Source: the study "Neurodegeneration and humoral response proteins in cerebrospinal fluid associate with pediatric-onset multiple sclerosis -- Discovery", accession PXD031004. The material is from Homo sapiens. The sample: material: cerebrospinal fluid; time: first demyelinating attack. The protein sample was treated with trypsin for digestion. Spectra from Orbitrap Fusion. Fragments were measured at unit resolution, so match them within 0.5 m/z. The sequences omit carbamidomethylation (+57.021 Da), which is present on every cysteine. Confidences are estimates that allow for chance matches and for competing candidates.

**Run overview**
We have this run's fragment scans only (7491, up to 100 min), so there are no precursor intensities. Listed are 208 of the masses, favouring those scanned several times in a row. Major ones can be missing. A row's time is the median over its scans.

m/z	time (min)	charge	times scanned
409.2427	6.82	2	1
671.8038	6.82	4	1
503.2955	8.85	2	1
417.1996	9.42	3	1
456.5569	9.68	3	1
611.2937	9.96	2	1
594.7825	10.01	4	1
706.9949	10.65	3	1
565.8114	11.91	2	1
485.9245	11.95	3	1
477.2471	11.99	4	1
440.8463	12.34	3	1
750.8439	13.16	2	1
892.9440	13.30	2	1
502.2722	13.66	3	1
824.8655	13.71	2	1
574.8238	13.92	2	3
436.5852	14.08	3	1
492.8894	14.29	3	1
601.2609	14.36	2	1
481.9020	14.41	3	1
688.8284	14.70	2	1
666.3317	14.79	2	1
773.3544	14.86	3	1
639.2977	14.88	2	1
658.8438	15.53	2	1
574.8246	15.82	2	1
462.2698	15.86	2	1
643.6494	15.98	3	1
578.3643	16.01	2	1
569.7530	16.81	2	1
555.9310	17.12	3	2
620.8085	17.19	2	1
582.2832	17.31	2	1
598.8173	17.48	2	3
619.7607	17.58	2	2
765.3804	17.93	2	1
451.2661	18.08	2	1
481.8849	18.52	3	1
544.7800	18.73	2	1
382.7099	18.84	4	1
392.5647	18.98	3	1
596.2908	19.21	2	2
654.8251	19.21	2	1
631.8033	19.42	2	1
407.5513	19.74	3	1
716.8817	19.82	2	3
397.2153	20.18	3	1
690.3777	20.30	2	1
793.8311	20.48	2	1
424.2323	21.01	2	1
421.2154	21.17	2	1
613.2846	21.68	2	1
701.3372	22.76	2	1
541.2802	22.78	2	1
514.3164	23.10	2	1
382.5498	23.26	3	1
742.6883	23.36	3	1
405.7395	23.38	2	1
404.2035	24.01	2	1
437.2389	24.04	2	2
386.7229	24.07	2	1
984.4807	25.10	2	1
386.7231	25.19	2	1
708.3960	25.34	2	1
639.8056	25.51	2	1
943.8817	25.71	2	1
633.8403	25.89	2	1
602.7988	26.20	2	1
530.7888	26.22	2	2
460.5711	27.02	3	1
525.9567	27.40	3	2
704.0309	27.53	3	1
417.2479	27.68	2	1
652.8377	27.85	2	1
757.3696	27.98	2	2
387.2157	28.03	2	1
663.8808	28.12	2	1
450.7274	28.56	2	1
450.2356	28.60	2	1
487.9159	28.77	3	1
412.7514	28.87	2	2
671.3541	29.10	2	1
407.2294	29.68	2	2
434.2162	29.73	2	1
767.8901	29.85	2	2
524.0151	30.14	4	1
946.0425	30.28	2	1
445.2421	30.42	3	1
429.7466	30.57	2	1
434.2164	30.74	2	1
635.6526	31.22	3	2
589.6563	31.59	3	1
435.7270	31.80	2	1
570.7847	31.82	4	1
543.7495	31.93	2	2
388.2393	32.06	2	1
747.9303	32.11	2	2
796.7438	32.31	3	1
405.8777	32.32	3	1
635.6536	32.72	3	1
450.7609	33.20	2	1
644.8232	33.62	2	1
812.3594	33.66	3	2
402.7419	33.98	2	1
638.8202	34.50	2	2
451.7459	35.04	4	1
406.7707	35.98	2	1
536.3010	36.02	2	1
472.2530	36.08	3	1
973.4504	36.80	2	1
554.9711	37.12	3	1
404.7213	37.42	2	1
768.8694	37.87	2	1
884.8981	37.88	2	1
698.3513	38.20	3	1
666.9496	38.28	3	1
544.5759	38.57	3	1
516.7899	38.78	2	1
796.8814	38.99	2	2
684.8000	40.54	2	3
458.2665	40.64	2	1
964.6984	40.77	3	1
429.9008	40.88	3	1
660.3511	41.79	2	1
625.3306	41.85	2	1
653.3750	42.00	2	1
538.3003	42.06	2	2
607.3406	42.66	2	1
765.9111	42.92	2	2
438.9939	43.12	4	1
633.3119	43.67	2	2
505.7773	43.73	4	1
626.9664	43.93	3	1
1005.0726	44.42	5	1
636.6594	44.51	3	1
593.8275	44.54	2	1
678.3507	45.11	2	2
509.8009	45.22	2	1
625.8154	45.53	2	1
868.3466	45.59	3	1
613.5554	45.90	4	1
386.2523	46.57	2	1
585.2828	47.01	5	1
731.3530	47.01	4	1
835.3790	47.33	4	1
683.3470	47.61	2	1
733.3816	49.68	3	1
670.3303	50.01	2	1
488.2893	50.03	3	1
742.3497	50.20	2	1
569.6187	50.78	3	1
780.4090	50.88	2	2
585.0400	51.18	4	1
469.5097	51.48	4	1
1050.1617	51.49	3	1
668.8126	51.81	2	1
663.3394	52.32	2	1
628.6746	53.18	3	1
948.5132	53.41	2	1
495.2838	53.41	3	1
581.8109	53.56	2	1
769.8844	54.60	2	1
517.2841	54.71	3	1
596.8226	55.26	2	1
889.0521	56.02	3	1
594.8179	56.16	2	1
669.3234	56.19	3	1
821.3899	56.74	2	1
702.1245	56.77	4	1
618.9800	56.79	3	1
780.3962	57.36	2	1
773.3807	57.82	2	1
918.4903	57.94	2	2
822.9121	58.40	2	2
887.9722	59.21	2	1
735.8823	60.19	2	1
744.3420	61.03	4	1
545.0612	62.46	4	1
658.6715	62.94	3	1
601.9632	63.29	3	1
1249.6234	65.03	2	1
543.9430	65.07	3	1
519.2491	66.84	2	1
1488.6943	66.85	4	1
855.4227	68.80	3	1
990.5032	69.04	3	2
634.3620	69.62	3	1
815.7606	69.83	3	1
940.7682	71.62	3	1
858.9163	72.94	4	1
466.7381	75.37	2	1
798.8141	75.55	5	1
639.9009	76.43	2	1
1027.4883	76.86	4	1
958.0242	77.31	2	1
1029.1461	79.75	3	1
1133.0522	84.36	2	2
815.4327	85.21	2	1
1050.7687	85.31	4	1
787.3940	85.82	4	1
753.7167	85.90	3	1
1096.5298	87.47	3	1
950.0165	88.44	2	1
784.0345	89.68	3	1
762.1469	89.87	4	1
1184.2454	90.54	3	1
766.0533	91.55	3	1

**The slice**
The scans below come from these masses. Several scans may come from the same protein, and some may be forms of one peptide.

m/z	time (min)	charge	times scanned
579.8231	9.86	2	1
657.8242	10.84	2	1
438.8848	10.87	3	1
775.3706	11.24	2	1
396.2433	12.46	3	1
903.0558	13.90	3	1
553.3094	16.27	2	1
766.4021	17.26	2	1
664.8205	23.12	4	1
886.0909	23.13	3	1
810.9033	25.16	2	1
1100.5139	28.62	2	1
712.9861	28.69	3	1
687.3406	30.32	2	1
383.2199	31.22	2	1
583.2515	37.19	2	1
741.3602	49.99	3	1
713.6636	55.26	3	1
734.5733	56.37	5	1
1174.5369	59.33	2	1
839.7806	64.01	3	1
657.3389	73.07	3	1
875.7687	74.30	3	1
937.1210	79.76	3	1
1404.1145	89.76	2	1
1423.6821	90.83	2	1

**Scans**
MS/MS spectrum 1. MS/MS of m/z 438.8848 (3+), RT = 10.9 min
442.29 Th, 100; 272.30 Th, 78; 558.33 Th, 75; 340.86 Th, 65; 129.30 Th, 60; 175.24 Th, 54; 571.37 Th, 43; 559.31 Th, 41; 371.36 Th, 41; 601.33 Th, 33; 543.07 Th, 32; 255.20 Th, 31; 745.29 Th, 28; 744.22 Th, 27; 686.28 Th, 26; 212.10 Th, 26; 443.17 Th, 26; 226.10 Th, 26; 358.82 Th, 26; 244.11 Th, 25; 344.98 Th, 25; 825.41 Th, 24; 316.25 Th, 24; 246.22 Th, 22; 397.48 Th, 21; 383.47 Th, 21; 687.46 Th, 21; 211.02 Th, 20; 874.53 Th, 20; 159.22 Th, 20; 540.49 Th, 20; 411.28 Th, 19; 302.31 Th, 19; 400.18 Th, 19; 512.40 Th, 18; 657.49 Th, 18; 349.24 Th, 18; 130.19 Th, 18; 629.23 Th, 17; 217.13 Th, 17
Top candidate: ARGDTGADEAVPR
Probability: 0.99
Alternative assignments: -
Protein: DOMON domain-containing protein FRRS1L (FRRS1L, Q9P0K9)
Ions assigned: 175.24 (y1), 272.30 (y2), 371.36 (y3), 400.18 (b4), 442.29 (y4), 443.17 (y4 M+1), 558.33 (b6), 571.37 (y5), 629.23 (b7), 686.28 (y6), 744.22 (b8)

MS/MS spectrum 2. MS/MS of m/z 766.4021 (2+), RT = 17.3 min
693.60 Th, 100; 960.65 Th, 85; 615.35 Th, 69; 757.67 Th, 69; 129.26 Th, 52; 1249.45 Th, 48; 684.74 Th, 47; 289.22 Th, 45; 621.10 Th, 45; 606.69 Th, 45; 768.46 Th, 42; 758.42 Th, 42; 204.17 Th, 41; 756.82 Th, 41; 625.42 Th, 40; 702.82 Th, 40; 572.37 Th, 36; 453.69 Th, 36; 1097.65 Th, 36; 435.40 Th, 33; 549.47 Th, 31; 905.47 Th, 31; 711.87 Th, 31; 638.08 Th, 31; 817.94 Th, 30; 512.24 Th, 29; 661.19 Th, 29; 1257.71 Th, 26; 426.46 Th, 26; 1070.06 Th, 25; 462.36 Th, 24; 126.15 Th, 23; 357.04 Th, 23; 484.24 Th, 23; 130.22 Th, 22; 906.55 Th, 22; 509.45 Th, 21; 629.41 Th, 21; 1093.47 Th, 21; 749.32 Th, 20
Top candidate: none found

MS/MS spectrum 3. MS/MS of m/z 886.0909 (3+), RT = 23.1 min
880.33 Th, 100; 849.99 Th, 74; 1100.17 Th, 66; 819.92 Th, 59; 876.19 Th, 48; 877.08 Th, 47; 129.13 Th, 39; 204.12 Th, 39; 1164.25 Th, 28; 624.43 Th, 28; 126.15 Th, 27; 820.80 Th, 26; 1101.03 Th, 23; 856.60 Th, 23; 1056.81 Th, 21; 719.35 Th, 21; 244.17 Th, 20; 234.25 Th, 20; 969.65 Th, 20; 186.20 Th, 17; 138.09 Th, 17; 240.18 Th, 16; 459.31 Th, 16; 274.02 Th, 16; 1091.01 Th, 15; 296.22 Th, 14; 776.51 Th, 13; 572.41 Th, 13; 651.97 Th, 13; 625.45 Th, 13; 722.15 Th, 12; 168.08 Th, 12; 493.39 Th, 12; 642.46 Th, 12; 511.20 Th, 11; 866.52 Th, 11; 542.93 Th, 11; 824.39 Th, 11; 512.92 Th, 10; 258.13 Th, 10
Top candidate: EAEKSGEATDGARPQALPEPMQESK
Probability: 0.90
Alternative assignments: -
Protein: Chromogranin-A (CHGA, P10645)
Ions assigned: 129.13 (y1-H2O), 234.25 (y2), 651.97 (b13++), 719.35 (y6), 776.51 (y22+++), 819.92 (y15++), 856.60 (b17++), 880.33 (precursor-H2O+++), 969.65 (b19++), 1056.81 (y20++), 1091.01 (y21-H2O++), 1100.17 (y21++), 1164.25 (y22++)

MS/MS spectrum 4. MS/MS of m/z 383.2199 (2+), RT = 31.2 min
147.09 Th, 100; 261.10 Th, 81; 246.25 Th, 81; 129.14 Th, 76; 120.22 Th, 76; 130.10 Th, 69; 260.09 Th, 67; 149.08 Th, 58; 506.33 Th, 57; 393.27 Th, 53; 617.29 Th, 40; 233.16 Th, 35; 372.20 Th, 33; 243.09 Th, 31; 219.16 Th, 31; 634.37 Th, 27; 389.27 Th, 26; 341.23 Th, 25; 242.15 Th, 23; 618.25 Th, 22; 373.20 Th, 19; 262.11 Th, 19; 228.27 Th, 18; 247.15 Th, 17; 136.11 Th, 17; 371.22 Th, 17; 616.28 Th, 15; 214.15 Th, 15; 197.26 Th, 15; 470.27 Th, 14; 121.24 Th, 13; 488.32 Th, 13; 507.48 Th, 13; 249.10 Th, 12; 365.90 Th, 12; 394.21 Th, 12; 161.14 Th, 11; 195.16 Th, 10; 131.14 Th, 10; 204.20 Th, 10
Top candidate: unidentified

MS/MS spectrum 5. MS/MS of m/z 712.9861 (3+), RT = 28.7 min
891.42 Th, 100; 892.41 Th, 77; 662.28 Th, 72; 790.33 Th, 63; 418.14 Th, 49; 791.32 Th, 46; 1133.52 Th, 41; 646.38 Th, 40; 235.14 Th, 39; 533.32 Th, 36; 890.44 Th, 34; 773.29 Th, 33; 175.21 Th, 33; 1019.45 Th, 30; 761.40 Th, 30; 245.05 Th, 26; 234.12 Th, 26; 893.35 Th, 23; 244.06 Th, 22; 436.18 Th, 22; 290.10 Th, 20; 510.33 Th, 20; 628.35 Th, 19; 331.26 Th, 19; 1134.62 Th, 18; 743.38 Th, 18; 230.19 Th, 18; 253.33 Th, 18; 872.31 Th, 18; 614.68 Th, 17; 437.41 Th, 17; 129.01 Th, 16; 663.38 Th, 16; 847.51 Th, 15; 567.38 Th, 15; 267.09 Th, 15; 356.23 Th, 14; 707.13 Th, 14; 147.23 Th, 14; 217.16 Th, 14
Top candidate: ESRGRASM[+15.9949]ADGDLEPEEGSK
Probability: 0.90
Alternative assignments: -
Protein: Tau-tubulin kinase 1 (TTBK1, Q5TCY1)
Ions assigned: 129.01 (y1-H2O), 147.23 (y1), 217.16 (b2), 234.12 (y2), 356.23 (b3-NH3), 628.35 (y6-H2O), 646.38 (y6), 707.13 (precursor-H2O+++), 891.42 (b8)

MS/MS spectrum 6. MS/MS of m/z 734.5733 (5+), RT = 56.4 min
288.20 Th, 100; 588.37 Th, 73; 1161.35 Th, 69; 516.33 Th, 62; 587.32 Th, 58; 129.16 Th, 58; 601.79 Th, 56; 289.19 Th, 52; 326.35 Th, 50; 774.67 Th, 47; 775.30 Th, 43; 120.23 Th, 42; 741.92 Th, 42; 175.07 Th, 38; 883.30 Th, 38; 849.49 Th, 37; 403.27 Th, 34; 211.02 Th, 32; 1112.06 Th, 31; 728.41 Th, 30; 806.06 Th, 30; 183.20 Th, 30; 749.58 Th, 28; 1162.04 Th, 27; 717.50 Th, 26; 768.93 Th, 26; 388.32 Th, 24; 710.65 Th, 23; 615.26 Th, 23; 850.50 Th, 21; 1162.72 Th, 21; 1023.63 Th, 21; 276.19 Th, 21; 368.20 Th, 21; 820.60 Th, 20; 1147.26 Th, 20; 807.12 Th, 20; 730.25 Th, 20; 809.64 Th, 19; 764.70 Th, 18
Top candidate: FKETTRPFSNECLGTTRPVVPIDSSDFALDIR
Probability: 0.90
Alternative assignments: -
Protein: Peptidyl-glycine alpha-amidating monooxygenase (PAM, P19021)
Ions assigned: 120.23 (immonium F), 175.07 (y1), 276.19 (b2), 288.20 (y2), 368.20 (y6++), 403.27 (y3), 516.33 (y4), 587.32 (y5), 749.58 (b12++), 774.67 (b20+++), 806.06 (b13++), 849.49 (y7), 850.50 (y7 M+1), 1023.63 (y9), 1161.35 (b20++)

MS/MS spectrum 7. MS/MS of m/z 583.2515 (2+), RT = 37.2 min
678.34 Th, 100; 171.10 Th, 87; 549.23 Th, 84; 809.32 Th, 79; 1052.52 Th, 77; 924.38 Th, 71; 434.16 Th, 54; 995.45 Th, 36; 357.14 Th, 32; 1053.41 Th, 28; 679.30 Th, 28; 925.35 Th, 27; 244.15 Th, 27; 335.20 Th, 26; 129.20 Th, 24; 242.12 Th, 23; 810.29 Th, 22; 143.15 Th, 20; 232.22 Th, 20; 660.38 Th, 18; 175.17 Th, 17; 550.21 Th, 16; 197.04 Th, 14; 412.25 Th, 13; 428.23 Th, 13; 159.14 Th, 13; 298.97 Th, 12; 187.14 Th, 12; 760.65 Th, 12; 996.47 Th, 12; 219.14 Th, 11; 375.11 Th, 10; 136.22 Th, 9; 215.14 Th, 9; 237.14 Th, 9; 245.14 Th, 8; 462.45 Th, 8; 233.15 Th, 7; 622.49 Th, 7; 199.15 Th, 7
Top candidate: GLADSGCWGDK
Probability: 0.90
Alternative assignments: -
Protein: Alpha-protein kinase 3 (ALPK3, Q96L96)
Ions assigned: 143.15 (a2), 159.14 (immonium W), 171.10 (b2), 242.12 (b3), 244.15 (y2-H2O), 357.14 (b4), 462.45 (y8++), 809.32 (y7), 810.29 (y7 M+1), 924.38 (y8), 925.35 (y8 M+1), 995.45 (y9), 996.47 (y9 M+1)

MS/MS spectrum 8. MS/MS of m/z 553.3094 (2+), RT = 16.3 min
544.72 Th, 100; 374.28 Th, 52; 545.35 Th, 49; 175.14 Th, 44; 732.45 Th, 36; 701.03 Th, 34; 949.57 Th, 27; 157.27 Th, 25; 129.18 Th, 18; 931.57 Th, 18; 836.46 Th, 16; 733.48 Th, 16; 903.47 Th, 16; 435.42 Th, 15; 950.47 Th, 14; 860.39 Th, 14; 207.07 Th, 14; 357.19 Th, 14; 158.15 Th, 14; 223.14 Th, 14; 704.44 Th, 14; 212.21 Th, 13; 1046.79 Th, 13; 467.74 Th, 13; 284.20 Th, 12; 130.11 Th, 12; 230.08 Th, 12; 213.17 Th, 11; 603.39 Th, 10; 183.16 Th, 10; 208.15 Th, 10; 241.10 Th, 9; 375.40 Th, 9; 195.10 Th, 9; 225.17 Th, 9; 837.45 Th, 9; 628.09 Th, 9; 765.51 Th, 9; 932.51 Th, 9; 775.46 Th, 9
Top candidate: RLAVYQ[+0.9840]AGAR
Probability: 0.99
Alternative assignments: -
Protein: Apolipoprotein E (APOE, P02649)
Ions assigned: 129.18 (a1), 175.14 (y1), 357.19 (y4-NH3), 374.28 (y4), 375.40 (y4 M+1), 544.72 (precursor-H2O++), 603.39 (b5), 704.44 (a6), 732.45 (b6), 733.48 (b6 M+1), 765.51 (y7), 775.46 (a7), 836.46 (y8), 837.45 (y8 M+1), 860.39 (b8), 931.57 (b9), 949.57 (y9), 950.47 (y9 M+1)

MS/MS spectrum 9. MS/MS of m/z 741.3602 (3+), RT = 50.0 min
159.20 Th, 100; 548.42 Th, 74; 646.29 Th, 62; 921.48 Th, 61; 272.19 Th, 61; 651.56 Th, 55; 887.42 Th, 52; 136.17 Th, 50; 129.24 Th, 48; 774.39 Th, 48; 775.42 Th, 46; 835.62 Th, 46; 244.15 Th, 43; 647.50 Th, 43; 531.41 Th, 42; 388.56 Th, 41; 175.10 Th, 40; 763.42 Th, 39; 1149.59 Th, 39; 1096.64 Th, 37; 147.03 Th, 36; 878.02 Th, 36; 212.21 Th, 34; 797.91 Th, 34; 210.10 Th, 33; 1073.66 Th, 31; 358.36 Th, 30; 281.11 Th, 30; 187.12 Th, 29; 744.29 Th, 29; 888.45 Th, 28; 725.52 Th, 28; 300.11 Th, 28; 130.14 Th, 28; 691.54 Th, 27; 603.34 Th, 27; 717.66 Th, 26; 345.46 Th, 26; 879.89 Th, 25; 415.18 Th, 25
Top candidate: RMQAFEASPMWLQDMKPR
Probability: 0.99
Alternative assignments: -
Protein: V-set and transmembrane domain-containing protein 2A (VSTM2A, Q8TAG5)
Ions assigned: 129.24 (a1), 159.20 (immonium W), 175.10 (y1), 244.15 (b4++), 272.19 (y2), 531.41 (y4), 646.29 (y5), 651.56 (y10++), 763.42 (b6), 774.39 (y6), 887.42 (y7), 888.45 (y7 M+1), 921.48 (b8), 1073.66 (y8), 1149.59 (b10)

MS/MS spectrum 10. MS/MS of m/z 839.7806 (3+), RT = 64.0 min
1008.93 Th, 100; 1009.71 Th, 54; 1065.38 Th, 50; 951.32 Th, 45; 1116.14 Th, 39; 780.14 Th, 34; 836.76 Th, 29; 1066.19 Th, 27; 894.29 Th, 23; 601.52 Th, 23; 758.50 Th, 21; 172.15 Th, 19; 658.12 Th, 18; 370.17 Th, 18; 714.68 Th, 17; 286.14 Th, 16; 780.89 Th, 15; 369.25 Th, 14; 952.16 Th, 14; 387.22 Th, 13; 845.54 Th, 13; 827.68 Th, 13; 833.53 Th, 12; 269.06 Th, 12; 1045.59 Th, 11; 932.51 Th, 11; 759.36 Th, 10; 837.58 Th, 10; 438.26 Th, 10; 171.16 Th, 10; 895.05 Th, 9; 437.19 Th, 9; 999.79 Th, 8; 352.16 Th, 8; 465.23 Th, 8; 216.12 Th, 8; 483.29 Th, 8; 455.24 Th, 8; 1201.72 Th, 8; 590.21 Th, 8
Top candidate: RSVRFISNEQVPM[+15.9949]EVIDNVIR
Probability: 0.99
Alternative assignments: -
Protein: Iodotyrosine deiodinase 1 (IYD, Q6PHW0)
Ions assigned: 172.15 (b3++), 216.12 (a2), 369.25 (y3-H2O), 370.17 (y3-NH3), 387.22 (y3), 483.29 (y4-H2O), 601.52 (y10++), 780.89 (b13++), 836.76 (y14++ or b14-H2O++), 845.54 (b14++), 932.51 (a8), 951.32 (b16++), 1008.93 (b17++), 1201.72 (y10)

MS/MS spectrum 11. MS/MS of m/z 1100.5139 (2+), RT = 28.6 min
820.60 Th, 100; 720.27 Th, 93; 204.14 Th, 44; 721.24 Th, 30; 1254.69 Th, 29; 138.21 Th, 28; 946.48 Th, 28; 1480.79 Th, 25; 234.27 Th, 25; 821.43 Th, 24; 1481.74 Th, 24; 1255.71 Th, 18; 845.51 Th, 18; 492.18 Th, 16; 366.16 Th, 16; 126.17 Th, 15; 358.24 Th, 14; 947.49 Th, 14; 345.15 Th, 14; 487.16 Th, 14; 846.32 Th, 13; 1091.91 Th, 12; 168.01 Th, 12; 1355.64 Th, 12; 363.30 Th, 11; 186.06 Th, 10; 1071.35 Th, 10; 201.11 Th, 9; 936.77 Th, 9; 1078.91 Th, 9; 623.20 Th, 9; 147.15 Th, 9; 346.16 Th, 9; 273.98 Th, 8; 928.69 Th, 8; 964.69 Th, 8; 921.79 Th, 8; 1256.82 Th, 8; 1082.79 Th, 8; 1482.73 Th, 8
Top candidate: SGEATDGARPQALPEPMQ[+0.9840]ESK
Probability: 0.98
Alternative assignments: -
Protein: Chromogranin-A (CHGA, P10645)
Ions assigned: 147.15 (y1), 234.27 (y2), 273.98 (b3), 345.15 (b4), 363.30 (y3), 492.18 (y4), 623.20 (y5), 720.27 (y6), 721.24 (y6 M+1), 820.60 (y15++), 845.51 (b9), 928.69 (y17++), 946.48 (y8), 947.49 (y8 M+1), 1091.91 (precursor-H2O++), 1254.69 (b13), 1255.71 (b13 M+1), 1355.64 (y12), 1480.79 (b15), 1481.74 (b15 M+1)

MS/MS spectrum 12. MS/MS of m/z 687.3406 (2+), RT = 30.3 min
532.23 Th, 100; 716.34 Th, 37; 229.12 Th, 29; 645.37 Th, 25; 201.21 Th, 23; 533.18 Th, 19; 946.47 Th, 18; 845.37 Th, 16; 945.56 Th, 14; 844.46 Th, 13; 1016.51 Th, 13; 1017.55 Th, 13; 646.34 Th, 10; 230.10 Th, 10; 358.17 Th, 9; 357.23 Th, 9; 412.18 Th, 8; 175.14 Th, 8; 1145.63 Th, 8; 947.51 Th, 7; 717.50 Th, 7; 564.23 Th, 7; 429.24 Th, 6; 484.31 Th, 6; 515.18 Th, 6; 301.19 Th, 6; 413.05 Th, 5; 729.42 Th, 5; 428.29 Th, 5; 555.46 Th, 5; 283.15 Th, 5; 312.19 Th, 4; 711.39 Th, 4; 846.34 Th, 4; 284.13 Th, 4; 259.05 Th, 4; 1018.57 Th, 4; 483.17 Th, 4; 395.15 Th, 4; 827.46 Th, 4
Top candidate: VEQ[+0.9840]ATQAIPMER
Probability: 0.65
Alternative assignments: VEQATQ[+0.9840]AIPMER (confidence 0.30)
The peaks do not settle the modification site.
Protein: Amyloid beta precursor like protein 1 (APLP1, P51693)
Ions assigned, assuming the first: 175.14 (y1), 201.21 (a2), 229.12 (b2), 358.17 (b3), 412.18 (b4-NH3), 429.24 (b4), 515.18 (y4-NH3), 532.23 (y4), 533.18 (y4 M+1), 645.37 (y5), 646.34 (y5 M+1), 711.39 (b7-H2O), 716.34 (y6), 717.50 (y6 M+1), 729.42 (b7), 827.46 (y7-NH3), 844.46 (y7), 945.56 (y8), 1016.51 (y9), 1145.63 (y10)

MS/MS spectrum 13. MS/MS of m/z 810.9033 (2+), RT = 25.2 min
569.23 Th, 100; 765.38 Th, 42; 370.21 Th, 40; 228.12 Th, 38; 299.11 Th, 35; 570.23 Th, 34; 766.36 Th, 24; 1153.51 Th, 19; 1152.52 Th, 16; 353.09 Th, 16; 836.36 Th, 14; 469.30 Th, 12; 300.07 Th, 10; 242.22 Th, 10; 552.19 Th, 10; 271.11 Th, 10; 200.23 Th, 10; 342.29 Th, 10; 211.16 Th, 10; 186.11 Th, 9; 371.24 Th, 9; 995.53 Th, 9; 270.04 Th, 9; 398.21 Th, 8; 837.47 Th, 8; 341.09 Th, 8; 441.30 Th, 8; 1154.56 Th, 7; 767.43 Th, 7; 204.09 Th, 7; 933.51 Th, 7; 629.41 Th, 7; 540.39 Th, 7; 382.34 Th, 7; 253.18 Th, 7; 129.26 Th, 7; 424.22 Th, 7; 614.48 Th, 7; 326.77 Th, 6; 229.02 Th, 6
Top candidate: VQAAVGTSAAPVPSDNH
Probability: 0.99
Alternative assignments: -
Protein: Apolipoprotein E (APOE, P02649)
Ions assigned: 200.23 (a2), 211.16 (b2-NH3), 228.12 (b2), 253.18 (y2-NH3), 270.04 (y2), 271.11 (a3), 299.11 (b3), 342.29 (a4), 353.09 (b4-NH3), 370.21 (b4), 371.24 (b4 M+1), 441.30 (a5), 469.30 (b5), 552.19 (y5-NH3), 569.23 (y5), 570.23 (y5 M+1), 765.38 (y7), 766.36 (y7 M+1), 836.36 (y8), 837.47 (y8 M+1), 1152.52 (y12)

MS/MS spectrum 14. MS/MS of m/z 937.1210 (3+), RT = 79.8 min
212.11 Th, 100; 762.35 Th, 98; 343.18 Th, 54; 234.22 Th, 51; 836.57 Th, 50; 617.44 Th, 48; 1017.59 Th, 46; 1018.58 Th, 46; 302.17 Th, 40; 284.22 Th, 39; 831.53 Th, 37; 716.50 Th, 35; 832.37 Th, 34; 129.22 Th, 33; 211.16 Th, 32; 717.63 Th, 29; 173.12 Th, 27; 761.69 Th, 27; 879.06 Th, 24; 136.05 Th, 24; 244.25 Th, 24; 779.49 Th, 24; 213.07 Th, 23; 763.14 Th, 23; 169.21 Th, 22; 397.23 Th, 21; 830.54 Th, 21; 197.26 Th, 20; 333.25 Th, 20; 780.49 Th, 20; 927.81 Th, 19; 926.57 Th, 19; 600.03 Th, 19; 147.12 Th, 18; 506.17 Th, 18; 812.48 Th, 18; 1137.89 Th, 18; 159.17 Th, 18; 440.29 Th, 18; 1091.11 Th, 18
Top candidate: SITLSCSVAGDPVPNMYWDVGNLVSK
Probability: 0.90
Alternative assignments: -
Protein: BDNF/NT-3 growth factors receptor (NTRK2, Q16620)
Ions assigned: 129.22 (y1-H2O), 136.05 (immonium Y), 147.12 (y1), 159.17 (immonium W), 173.12 (a2), 234.22 (y2), 284.22 (b3-H2O), 302.17 (b3), 333.25 (y3), 397.23 (b4-H2O), 617.44 (y6), 716.50 (y7), 762.35 (y13++), 830.54 (b8-H2O), 831.53 (y8), 1017.59 (y9)

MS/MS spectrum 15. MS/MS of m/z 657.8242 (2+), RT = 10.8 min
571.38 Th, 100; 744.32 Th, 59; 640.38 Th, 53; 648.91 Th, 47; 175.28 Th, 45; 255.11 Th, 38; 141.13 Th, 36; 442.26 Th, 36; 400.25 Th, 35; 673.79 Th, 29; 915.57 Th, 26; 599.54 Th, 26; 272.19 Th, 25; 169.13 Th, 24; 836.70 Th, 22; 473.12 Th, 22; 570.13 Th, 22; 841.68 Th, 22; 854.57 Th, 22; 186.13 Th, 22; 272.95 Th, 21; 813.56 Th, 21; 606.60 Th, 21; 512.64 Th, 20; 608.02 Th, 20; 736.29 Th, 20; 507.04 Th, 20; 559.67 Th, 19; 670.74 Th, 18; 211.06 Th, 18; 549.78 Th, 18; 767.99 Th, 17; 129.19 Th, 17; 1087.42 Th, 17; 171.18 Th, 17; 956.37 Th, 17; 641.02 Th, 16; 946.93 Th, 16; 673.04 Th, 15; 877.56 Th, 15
The same neutral mass as scan 1, in a different charge state and at about the same time. Recurring here: scan 1's b4, b8, y1, y2, y4 and y5.
Top candidate: ARGDTGADEAVPR
Probability: 0.99
Alternative assignments: -
Protein: DOMON domain-containing protein FRRS1L (FRRS1L, Q9P0K9)
Ions assigned: 175.28 (y1), 211.06 (b2-NH3), 272.19 (y2), 400.25 (b4), 442.26 (y4), 571.38 (y5), 648.91 (precursor-H2O++), 744.32 (b8), 915.57 (y9), 1087.42 (y11)

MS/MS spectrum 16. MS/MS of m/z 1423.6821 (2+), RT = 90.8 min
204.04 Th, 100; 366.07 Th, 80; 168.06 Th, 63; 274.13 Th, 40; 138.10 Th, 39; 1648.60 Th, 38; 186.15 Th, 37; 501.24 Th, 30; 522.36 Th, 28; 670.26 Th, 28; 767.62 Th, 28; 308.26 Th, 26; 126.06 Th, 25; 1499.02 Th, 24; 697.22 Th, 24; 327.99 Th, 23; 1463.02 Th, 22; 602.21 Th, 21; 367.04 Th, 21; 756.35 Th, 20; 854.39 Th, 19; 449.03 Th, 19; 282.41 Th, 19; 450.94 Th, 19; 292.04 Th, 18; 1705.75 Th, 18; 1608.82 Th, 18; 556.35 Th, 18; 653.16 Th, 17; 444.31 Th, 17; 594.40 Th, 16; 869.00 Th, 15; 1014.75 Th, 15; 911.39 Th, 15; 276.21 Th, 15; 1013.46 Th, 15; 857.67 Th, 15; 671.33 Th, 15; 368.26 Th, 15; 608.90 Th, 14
Top candidate: SVQGELGWIASPLEGGWEEVSIMDEK
Probability: 0.60
Alternative assignments: -
Protein: Ephrin type-A receptor 4 (EPHA4, P54764), if the peptide is right
Ions assigned: 276.21 (y2), 501.24 (b5), 522.36 (y4), 653.16 (b7-H2O), 857.67 (b8), 1013.46 (a10)

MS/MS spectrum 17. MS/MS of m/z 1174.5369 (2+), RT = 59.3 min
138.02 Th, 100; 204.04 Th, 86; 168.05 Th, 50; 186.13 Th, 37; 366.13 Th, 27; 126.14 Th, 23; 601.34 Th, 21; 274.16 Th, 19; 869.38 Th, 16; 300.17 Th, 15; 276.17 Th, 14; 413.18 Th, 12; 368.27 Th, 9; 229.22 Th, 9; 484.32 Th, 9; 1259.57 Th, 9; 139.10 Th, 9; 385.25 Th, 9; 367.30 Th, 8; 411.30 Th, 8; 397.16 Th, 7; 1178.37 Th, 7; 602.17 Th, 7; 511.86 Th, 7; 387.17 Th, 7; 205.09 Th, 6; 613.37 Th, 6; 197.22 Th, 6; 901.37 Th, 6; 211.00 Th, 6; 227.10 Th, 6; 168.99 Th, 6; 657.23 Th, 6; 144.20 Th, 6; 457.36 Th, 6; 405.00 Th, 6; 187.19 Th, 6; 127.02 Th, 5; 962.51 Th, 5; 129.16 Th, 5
Top candidate: ANNIAYEDVVGGEDWNPVEEK
Probability: 0.99
Alternative assignments: -
Protein: Secretogranin-2 (SCG2, P13521)
Ions assigned: 129.16 (y1-H2O), 168.05 (b2-H2O), 186.13 (b2), 276.17 (y2), 300.17 (b3), 385.25 (a4), 387.17 (y3-H2O), 413.18 (b4), 484.32 (b5), 601.34 (y5), 602.17 (y5 M+1), 901.37 (y7), 962.51 (a9), 1259.57 (y11)

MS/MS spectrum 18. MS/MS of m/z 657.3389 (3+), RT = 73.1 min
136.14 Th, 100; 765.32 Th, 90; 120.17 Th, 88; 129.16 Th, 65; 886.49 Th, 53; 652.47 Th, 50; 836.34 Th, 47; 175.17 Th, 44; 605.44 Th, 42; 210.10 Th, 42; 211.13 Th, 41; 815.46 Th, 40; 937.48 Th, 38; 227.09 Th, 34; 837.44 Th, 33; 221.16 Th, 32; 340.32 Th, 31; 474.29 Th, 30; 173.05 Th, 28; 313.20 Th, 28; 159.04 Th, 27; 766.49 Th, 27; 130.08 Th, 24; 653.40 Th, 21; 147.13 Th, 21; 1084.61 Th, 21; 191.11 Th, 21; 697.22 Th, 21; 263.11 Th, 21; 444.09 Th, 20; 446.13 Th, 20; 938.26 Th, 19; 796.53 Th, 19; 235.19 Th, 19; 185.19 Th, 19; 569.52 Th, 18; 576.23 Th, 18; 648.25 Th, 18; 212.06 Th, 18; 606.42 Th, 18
Top candidate: KALPELYAFTACMWLR
Probability: 0.99
Alternative assignments: -
Protein: Neuronal pentraxin receptor (NPTXR, O95502)
Ions assigned: 120.17 (immonium F), 136.14 (immonium Y), 159.04 (immonium W), 175.17 (y1), 313.20 (b3), 444.09 (b8++), 474.29 (y3), 605.44 (y4), 606.42 (y4 M+1), 652.47 (b6), 653.40 (b6 M+1), 765.32 (y5), 766.49 (y5 M+1), 815.46 (b7), 836.34 (y6), 886.49 (b8), 937.48 (y7), 1084.61 (y8)

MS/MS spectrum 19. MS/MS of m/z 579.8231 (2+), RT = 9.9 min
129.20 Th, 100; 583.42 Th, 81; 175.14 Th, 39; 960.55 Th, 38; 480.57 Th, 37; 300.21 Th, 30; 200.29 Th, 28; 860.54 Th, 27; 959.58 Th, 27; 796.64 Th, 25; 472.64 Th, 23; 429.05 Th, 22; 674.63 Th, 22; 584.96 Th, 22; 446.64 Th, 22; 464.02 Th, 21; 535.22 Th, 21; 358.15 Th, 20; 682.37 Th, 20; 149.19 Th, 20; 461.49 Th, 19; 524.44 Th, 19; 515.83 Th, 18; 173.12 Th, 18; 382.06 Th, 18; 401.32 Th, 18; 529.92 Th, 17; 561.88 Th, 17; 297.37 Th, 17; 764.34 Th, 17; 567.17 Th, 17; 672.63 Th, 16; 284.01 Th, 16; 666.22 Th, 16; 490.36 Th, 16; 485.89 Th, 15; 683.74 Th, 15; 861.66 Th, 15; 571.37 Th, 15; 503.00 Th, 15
Top candidate: AKYNVHATVR
Probability: 0.98
Alternative assignments: -
Protein: Neurocan core protein (NCAN, O14594)
Ions assigned: 175.14 (y1), 200.29 (b2), 480.57 (y8++), 583.42 (y5), 682.37 (y6), 796.64 (y7), 959.58 (y8)

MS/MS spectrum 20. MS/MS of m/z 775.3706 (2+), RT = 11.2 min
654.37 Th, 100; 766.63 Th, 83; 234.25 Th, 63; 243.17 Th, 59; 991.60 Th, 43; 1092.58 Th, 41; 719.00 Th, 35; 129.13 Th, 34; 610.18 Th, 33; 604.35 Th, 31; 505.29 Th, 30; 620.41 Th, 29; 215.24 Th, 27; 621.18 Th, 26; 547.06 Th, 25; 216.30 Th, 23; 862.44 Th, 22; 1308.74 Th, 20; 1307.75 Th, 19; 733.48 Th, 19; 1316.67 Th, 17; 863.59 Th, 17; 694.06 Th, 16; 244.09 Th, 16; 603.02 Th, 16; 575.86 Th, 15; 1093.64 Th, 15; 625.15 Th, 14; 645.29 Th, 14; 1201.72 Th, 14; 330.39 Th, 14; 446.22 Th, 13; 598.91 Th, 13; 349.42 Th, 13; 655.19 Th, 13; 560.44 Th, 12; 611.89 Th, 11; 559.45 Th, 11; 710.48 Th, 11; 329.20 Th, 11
Top candidate: IESQTQ[+0.9840]EEVRDSK
Probability: 0.98
Alternative assignments: -
Protein: Secretogranin-2 (SCG2, P13521)
Ions assigned: 129.13 (y1-H2O), 215.24 (a2), 234.25 (y2), 243.17 (b2), 330.39 (b3), 349.42 (y3), 505.29 (y4), 547.06 (y9++), 559.45 (b5), 604.35 (y5), 654.37 (y11++), 719.00 (y12++), 733.48 (y6), 766.63 (precursor-H2O++), 862.44 (y7), 991.60 (y8), 1092.58 (y9), 1093.64 (y9 M+1), 1201.72 (b10), 1307.75 (y11), 1316.67 (b11)

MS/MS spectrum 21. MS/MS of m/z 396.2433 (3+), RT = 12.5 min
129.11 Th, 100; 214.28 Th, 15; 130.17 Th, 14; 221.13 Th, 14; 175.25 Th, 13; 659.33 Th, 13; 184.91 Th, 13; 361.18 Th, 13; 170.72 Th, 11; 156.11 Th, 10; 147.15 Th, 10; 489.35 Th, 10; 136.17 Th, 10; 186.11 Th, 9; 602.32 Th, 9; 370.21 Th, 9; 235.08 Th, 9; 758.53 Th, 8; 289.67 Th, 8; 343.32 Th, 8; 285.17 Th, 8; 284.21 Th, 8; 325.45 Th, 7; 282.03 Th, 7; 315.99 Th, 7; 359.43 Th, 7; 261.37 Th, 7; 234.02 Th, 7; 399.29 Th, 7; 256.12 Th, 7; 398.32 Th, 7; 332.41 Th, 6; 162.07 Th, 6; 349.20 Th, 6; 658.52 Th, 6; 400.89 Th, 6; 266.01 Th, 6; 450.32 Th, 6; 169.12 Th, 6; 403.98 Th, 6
Top candidate: SKGGVVGIKVDK
Probability: 0.90
Alternative assignments: -
Protein: Fructose-bisphosphate aldolase A (ALDOA, P04075)
Ions assigned: 129.11 (y1-H2O), 147.15 (y1), 284.21 (b7-H2O++), 361.18 (y3), 489.35 (y4), 602.32 (y5), 659.33 (y6), 758.53 (y7)

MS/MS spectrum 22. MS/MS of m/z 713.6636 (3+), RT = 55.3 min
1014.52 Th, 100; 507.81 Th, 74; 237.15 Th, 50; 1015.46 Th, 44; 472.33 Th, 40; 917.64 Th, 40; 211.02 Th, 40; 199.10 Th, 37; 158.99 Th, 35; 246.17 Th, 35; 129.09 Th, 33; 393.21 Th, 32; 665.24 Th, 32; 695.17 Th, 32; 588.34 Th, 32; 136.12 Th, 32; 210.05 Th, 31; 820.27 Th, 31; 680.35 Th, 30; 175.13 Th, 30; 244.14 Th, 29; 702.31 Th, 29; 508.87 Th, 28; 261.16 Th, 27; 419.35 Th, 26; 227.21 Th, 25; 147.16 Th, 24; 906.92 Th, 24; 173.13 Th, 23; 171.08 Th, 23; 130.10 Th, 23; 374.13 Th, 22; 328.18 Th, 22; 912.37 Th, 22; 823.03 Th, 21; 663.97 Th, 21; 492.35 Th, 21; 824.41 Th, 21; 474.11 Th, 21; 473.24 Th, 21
Top candidate: TYQVCNVMEPSQNNWLR
Probability: 0.99
Alternative assignments: -
Protein: Ephrin type-A receptor 4 (EPHA4, P54764)
Ions assigned: 136.12 (immonium Y), 158.99 (immonium W), 175.13 (y1), 237.15 (a2), 393.21 (b3), 492.35 (b4), 507.81 (y8++), 588.34 (y4), 702.31 (y5), 824.41 (y13++ or b14-H2O++), 917.64 (b15-H2O++ or y7), 1014.52 (y8), 1015.46 (y8 M+1)

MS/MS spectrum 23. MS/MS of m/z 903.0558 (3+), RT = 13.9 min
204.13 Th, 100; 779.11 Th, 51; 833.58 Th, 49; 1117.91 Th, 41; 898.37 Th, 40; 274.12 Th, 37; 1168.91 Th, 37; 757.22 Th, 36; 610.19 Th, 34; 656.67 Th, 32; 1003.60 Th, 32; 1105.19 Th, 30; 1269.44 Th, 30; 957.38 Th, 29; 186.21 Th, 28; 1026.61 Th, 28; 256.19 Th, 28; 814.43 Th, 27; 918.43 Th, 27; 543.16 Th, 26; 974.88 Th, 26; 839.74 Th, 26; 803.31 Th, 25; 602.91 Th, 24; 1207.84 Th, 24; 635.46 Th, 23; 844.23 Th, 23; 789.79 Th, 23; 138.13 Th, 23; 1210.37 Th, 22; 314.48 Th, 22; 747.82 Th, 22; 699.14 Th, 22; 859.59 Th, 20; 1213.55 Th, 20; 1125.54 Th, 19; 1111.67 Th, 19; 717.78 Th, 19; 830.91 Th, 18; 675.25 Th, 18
Top candidate: DGPTSSTNPEVTHDPCNYHSHAGAR
Probability: 0.90
Alternative assignments: -
Protein: Repulsive guidance molecule B (RGMB, Q6NW40)
Ions assigned: 186.21 (b4++), 256.19 (y5++), 635.46 (y11++), 779.11 (b21+++), 898.37 (y8), 974.88 (y17++), 1125.54 (y20++), 1168.91 (y21++), 1269.44 (y11)

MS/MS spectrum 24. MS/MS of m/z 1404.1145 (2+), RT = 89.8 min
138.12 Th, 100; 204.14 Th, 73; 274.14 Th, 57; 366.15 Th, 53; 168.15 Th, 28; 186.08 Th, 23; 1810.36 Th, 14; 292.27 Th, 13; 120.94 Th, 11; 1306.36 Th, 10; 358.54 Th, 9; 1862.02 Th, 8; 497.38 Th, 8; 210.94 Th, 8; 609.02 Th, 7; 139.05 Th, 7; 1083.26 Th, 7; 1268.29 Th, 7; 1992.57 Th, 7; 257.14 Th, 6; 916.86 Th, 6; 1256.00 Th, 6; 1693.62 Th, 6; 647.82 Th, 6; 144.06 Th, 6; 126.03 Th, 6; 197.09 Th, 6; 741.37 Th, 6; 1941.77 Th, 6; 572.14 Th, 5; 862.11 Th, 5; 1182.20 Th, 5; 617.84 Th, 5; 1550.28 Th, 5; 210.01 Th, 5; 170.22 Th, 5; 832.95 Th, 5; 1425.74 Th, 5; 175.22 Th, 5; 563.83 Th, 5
Top candidate: HPGDEAANGPASGDPVDSSSPEDACIVR
Probability: 0.60
Alternative assignments: -
Protein: Sphingomyelin phosphodiesterase 3 (SMPD3, Q9NY59), if the peptide is right
Ions assigned: 175.22 (y1), 257.14 (y2-NH3), 274.14 (y2), 292.27 (b3), 1862.02 (y18), 1941.77 (y19-NH3)

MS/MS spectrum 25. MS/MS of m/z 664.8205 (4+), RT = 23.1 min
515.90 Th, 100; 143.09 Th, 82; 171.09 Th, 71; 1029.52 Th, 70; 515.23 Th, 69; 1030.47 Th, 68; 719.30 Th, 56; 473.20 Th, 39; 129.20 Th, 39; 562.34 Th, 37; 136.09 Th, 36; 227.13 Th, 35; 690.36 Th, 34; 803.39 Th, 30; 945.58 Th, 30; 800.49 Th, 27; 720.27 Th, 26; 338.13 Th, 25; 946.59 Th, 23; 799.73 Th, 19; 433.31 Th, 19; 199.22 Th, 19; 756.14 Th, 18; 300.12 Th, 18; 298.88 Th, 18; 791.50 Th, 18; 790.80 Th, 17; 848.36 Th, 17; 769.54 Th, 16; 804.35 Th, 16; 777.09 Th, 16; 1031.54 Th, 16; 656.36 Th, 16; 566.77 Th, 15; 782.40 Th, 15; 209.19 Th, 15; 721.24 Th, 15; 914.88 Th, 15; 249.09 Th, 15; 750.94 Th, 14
Top candidate: EAEKSGEATDGARPQALPEPMQESK
Probability: 0.90
Alternative assignments: -
Protein: Chromogranin-A (CHGA, P10645)
Ions assigned: 129.20 (y1-H2O), 473.20 (y8++ or y4-H2O), 719.30 (y6), 720.27 (y6 M+1), 756.14 (y13++), 782.40 (y14-H2O++), 799.73 (b16++), 848.36 (y7), 945.58 (y8)

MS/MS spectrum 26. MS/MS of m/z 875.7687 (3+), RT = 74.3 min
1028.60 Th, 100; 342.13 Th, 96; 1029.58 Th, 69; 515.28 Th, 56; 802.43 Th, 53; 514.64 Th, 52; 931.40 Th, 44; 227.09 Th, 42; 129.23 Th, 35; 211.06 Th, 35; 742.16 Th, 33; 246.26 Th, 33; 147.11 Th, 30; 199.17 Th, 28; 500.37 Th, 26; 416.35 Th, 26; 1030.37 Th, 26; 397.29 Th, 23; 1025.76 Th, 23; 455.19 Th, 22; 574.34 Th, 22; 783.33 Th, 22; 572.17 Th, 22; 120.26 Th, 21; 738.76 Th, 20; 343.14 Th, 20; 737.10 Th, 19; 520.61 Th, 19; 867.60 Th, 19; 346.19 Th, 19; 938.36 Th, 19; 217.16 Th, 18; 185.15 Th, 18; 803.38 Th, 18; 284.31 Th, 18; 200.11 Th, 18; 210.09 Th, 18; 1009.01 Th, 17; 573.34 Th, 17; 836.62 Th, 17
Top candidate: FSEPLYTFSAPEDLPEGSEIGIVK
Probability: 0.90
Alternative assignments: -
Protein: Protocadherin Fat 2 (FAT2, Q9NYQ8)
Ions assigned: 129.23 (y1-H2O), 147.11 (y1), 217.16 (b2-H2O), 246.26 (y2), 346.19 (b3-H2O), 416.35 (y4), 515.28 (y10++), 574.34 (b5), 742.16 (y14++), 802.43 (y8), 803.38 (y8 M+1), 931.40 (y9), 1028.60 (y10), 1029.58 (y10 M+1)

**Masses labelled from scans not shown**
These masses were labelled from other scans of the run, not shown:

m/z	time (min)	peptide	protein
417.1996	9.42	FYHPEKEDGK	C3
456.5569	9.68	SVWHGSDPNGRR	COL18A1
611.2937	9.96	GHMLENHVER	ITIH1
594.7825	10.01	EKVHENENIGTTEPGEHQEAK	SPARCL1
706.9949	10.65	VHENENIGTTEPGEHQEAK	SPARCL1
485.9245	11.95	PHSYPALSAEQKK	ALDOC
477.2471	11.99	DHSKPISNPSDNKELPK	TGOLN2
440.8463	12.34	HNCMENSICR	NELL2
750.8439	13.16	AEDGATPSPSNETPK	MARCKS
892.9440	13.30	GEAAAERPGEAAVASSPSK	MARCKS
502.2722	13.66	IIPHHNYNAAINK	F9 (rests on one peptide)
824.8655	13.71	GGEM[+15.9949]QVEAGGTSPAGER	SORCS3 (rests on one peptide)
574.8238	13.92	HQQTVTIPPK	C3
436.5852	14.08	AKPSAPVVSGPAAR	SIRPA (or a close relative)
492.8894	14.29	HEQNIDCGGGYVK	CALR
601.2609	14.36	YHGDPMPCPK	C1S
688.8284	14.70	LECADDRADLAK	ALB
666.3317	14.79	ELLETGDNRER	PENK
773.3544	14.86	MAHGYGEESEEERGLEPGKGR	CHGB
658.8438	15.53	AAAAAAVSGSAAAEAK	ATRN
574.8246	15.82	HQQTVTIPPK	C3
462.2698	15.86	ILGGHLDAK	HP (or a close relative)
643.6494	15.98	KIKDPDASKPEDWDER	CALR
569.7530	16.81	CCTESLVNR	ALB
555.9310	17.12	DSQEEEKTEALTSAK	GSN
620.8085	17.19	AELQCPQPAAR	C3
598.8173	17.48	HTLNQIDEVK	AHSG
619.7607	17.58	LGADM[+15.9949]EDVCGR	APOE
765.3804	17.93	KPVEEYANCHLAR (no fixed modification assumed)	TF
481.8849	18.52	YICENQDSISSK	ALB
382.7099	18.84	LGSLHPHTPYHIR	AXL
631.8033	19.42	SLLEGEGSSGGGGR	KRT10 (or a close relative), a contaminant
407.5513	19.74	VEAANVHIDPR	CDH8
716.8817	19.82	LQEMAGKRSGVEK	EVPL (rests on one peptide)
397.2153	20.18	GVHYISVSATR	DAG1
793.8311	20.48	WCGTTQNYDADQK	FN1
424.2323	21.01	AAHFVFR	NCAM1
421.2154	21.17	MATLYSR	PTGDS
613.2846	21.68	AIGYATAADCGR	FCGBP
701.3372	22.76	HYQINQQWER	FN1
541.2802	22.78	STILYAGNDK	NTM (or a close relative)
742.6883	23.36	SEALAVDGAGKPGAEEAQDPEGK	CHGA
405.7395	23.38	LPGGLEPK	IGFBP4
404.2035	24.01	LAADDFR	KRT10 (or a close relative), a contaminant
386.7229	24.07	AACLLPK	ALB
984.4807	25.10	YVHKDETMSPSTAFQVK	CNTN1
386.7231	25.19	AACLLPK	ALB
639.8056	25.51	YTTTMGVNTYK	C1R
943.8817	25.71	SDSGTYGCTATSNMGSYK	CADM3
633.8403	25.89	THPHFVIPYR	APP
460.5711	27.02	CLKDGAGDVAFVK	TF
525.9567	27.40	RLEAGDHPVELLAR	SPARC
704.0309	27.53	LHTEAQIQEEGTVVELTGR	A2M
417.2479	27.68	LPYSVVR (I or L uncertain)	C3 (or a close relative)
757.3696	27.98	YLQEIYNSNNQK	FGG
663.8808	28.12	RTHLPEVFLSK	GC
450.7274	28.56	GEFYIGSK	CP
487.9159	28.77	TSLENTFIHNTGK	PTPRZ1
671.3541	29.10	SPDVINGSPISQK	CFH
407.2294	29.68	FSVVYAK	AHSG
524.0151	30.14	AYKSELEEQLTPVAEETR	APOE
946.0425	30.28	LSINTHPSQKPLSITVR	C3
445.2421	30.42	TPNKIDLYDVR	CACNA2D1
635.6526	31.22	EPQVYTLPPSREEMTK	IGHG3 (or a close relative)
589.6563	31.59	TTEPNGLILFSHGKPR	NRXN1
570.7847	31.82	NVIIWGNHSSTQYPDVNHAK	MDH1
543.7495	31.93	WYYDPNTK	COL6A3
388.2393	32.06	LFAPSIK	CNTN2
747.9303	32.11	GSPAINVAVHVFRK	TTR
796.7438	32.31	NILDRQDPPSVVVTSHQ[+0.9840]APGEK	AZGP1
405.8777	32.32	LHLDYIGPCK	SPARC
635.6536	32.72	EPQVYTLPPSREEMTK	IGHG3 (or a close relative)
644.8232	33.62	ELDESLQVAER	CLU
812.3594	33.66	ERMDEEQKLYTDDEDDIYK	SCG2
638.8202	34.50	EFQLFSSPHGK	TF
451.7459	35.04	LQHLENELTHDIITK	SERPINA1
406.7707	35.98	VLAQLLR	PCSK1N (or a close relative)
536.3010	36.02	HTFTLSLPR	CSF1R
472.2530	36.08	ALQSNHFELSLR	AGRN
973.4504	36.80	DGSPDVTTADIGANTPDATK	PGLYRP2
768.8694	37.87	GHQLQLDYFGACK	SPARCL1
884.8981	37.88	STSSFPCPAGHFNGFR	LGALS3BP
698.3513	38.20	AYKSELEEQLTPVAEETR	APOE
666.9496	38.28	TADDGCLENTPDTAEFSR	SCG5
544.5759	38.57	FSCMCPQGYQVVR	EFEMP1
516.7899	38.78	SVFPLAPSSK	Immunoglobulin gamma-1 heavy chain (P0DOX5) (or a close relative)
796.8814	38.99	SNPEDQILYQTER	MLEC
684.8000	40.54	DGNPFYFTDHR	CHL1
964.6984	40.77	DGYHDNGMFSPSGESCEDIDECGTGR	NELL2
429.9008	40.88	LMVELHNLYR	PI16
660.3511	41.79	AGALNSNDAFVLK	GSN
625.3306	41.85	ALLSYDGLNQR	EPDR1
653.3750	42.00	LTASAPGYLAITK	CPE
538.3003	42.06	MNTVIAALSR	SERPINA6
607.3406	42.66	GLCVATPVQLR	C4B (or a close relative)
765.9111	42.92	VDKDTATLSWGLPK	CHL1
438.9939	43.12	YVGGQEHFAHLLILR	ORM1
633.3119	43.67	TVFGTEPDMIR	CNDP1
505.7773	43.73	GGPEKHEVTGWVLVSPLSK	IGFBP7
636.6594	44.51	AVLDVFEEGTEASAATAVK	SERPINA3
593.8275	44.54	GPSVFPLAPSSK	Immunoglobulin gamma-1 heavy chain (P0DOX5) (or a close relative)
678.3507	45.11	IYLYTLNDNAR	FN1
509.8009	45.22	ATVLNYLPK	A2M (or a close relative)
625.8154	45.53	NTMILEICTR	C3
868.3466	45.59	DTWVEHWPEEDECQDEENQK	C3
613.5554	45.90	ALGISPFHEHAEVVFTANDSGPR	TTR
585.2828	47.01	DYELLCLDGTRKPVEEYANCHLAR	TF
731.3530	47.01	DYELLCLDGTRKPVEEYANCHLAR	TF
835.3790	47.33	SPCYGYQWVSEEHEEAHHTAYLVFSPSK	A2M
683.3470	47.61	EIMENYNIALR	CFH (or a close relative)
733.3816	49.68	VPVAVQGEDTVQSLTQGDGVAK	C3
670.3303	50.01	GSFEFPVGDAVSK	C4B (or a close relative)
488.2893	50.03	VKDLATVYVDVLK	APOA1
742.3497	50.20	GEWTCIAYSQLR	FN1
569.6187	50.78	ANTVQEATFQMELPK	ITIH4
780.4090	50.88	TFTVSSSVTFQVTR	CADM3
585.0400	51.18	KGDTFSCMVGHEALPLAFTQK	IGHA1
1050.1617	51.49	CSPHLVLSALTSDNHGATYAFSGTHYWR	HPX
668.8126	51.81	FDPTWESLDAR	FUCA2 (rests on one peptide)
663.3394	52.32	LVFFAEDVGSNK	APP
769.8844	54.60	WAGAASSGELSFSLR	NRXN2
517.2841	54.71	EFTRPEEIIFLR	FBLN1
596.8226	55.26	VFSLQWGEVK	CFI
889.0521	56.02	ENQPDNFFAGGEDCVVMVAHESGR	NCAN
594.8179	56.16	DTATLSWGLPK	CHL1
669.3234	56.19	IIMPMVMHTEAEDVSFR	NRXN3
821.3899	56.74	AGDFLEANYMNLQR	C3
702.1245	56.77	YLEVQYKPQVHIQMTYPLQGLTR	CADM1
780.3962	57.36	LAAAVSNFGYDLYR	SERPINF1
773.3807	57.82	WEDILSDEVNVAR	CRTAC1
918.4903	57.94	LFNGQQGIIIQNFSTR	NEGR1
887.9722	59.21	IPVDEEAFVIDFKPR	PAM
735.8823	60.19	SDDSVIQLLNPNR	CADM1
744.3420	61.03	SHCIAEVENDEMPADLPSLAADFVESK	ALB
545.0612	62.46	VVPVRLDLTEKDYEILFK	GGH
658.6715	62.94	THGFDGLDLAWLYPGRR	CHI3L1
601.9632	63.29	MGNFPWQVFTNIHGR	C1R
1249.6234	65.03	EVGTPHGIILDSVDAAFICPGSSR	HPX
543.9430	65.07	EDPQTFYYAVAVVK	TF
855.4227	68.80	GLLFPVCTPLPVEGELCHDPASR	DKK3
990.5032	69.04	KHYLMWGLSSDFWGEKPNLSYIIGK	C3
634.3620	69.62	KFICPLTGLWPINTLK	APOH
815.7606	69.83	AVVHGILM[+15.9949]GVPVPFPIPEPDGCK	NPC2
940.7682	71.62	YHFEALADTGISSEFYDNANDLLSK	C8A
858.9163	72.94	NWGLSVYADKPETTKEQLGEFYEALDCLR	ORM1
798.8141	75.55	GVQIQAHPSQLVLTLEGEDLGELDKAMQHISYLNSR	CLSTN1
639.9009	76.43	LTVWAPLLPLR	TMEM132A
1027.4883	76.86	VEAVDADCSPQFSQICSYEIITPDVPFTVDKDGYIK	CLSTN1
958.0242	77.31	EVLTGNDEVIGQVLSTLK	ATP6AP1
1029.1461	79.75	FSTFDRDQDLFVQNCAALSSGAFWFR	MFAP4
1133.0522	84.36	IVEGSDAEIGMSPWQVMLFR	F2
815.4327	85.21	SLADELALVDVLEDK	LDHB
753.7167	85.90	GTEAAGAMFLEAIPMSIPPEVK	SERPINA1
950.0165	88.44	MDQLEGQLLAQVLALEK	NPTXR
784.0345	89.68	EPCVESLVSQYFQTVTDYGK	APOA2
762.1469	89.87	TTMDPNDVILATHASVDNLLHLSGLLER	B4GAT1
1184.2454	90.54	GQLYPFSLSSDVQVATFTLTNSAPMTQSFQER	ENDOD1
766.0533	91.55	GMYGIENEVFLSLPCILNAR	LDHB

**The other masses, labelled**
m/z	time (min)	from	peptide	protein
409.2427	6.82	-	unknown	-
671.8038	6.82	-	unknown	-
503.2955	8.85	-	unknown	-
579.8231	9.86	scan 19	AKYNVHATVR	NCAN
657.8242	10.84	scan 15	ARGDTGADEAVPR	FRRS1L
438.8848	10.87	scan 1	ARGDTGADEAVPR	FRRS1L
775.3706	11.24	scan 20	IESQTQ[+0.9840]EEVRDSK	SCG2
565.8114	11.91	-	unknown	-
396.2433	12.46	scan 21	SKGGVVGIKVDK	ALDOA
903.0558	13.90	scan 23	DGPTSSTNPEVTHDPCNYHSHAGAR	RGMB
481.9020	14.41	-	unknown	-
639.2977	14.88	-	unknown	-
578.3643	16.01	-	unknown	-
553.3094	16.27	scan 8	RLAVYQ[+0.9840]AGAR	APOE
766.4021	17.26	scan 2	unknown	-
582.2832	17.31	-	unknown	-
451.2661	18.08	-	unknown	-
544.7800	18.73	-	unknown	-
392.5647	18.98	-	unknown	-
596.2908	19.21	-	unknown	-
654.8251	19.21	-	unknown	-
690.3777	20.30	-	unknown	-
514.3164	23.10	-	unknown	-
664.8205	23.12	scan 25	EAEKSGEATDGARPQALPEPMQESK	CHGA
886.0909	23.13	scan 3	EAEKSGEATDGARPQALPEPMQESK	CHGA
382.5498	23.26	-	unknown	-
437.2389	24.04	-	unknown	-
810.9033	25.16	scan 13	VQAAVGTSAAPVPSDNH	APOE
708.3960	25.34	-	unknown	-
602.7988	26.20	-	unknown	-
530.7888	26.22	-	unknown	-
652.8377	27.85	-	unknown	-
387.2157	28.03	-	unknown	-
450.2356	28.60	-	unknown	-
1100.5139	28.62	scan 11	SGEATDGARPQALPEPMQ[+0.9840]ESK	CHGA
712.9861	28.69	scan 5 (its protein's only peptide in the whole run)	ESRGRASM[+15.9949]ADGDLEPEEGSK	TTBK1 (rests on one peptide)
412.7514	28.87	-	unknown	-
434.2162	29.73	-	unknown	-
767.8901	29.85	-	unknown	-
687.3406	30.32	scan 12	VEQ[+0.9840]ATQAIPMER (site uncertain)	APLP1
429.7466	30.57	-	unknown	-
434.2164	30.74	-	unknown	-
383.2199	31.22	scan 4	unknown	-
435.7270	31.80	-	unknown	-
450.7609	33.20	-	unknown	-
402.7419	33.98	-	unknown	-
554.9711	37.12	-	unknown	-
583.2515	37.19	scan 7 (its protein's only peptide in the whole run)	GLADSGCWGDK	ALPK3 (rests on one peptide)
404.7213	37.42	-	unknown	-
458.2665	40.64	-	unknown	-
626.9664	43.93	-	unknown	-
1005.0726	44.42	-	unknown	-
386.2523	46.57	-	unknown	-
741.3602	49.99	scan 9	RMQAFEASPMWLQDMKPR	VSTM2A
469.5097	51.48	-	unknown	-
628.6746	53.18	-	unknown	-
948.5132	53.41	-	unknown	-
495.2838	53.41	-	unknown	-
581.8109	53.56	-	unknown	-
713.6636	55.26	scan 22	TYQVCNVMEPSQNNWLR	EPHA4
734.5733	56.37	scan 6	FKETTRPFSNECLGTTRPVVPIDSSDFALDIR	PAM
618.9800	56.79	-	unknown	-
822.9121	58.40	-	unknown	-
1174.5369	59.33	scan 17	ANNIAYEDVVGGEDWNPVEEK	SCG2
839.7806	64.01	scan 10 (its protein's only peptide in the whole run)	RSVRFISNEQVPM[+15.9949]EVIDNVIR	IYD (rests on one peptide)
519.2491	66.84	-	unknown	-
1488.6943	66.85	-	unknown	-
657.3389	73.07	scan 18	KALPELYAFTACMWLR	NPTXR
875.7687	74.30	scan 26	FSEPLYTFSAPEDLPEGSEIGIVK	FAT2
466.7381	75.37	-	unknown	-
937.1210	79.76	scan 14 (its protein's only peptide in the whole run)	SITLSCSVAGDPVPNMYWDVGNLVSK	NTRK2 (rests on one peptide)
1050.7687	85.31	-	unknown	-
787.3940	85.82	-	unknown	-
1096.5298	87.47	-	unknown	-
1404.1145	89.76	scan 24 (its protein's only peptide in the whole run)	HPGDEAANGPASGDPVDSSSPEDACIVR (uncertain)	SMPD3, if the peptide is right (rests on one peptide)
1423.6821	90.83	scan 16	SVQGELGWIASPLEGGWEEVSIMDEK (uncertain)	EPHA4, if the peptide is right

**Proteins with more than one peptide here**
- Scans 3, 11 and 25: 2 peptides of Chromogranin-A (CHGA, P10645). These scans cover residues 138-162 of its 457 residues.
- Scans 8 and 13: 2 peptides of Apolipoprotein E (APOE, P02649). These scans cover residues 176-185 and 301-317 of its 317 residues.
- Scans 17 and 20: 2 peptides of Secretogranin-2 (SCG2, P13521). These scans cover residues 236-269 of its 617 residues.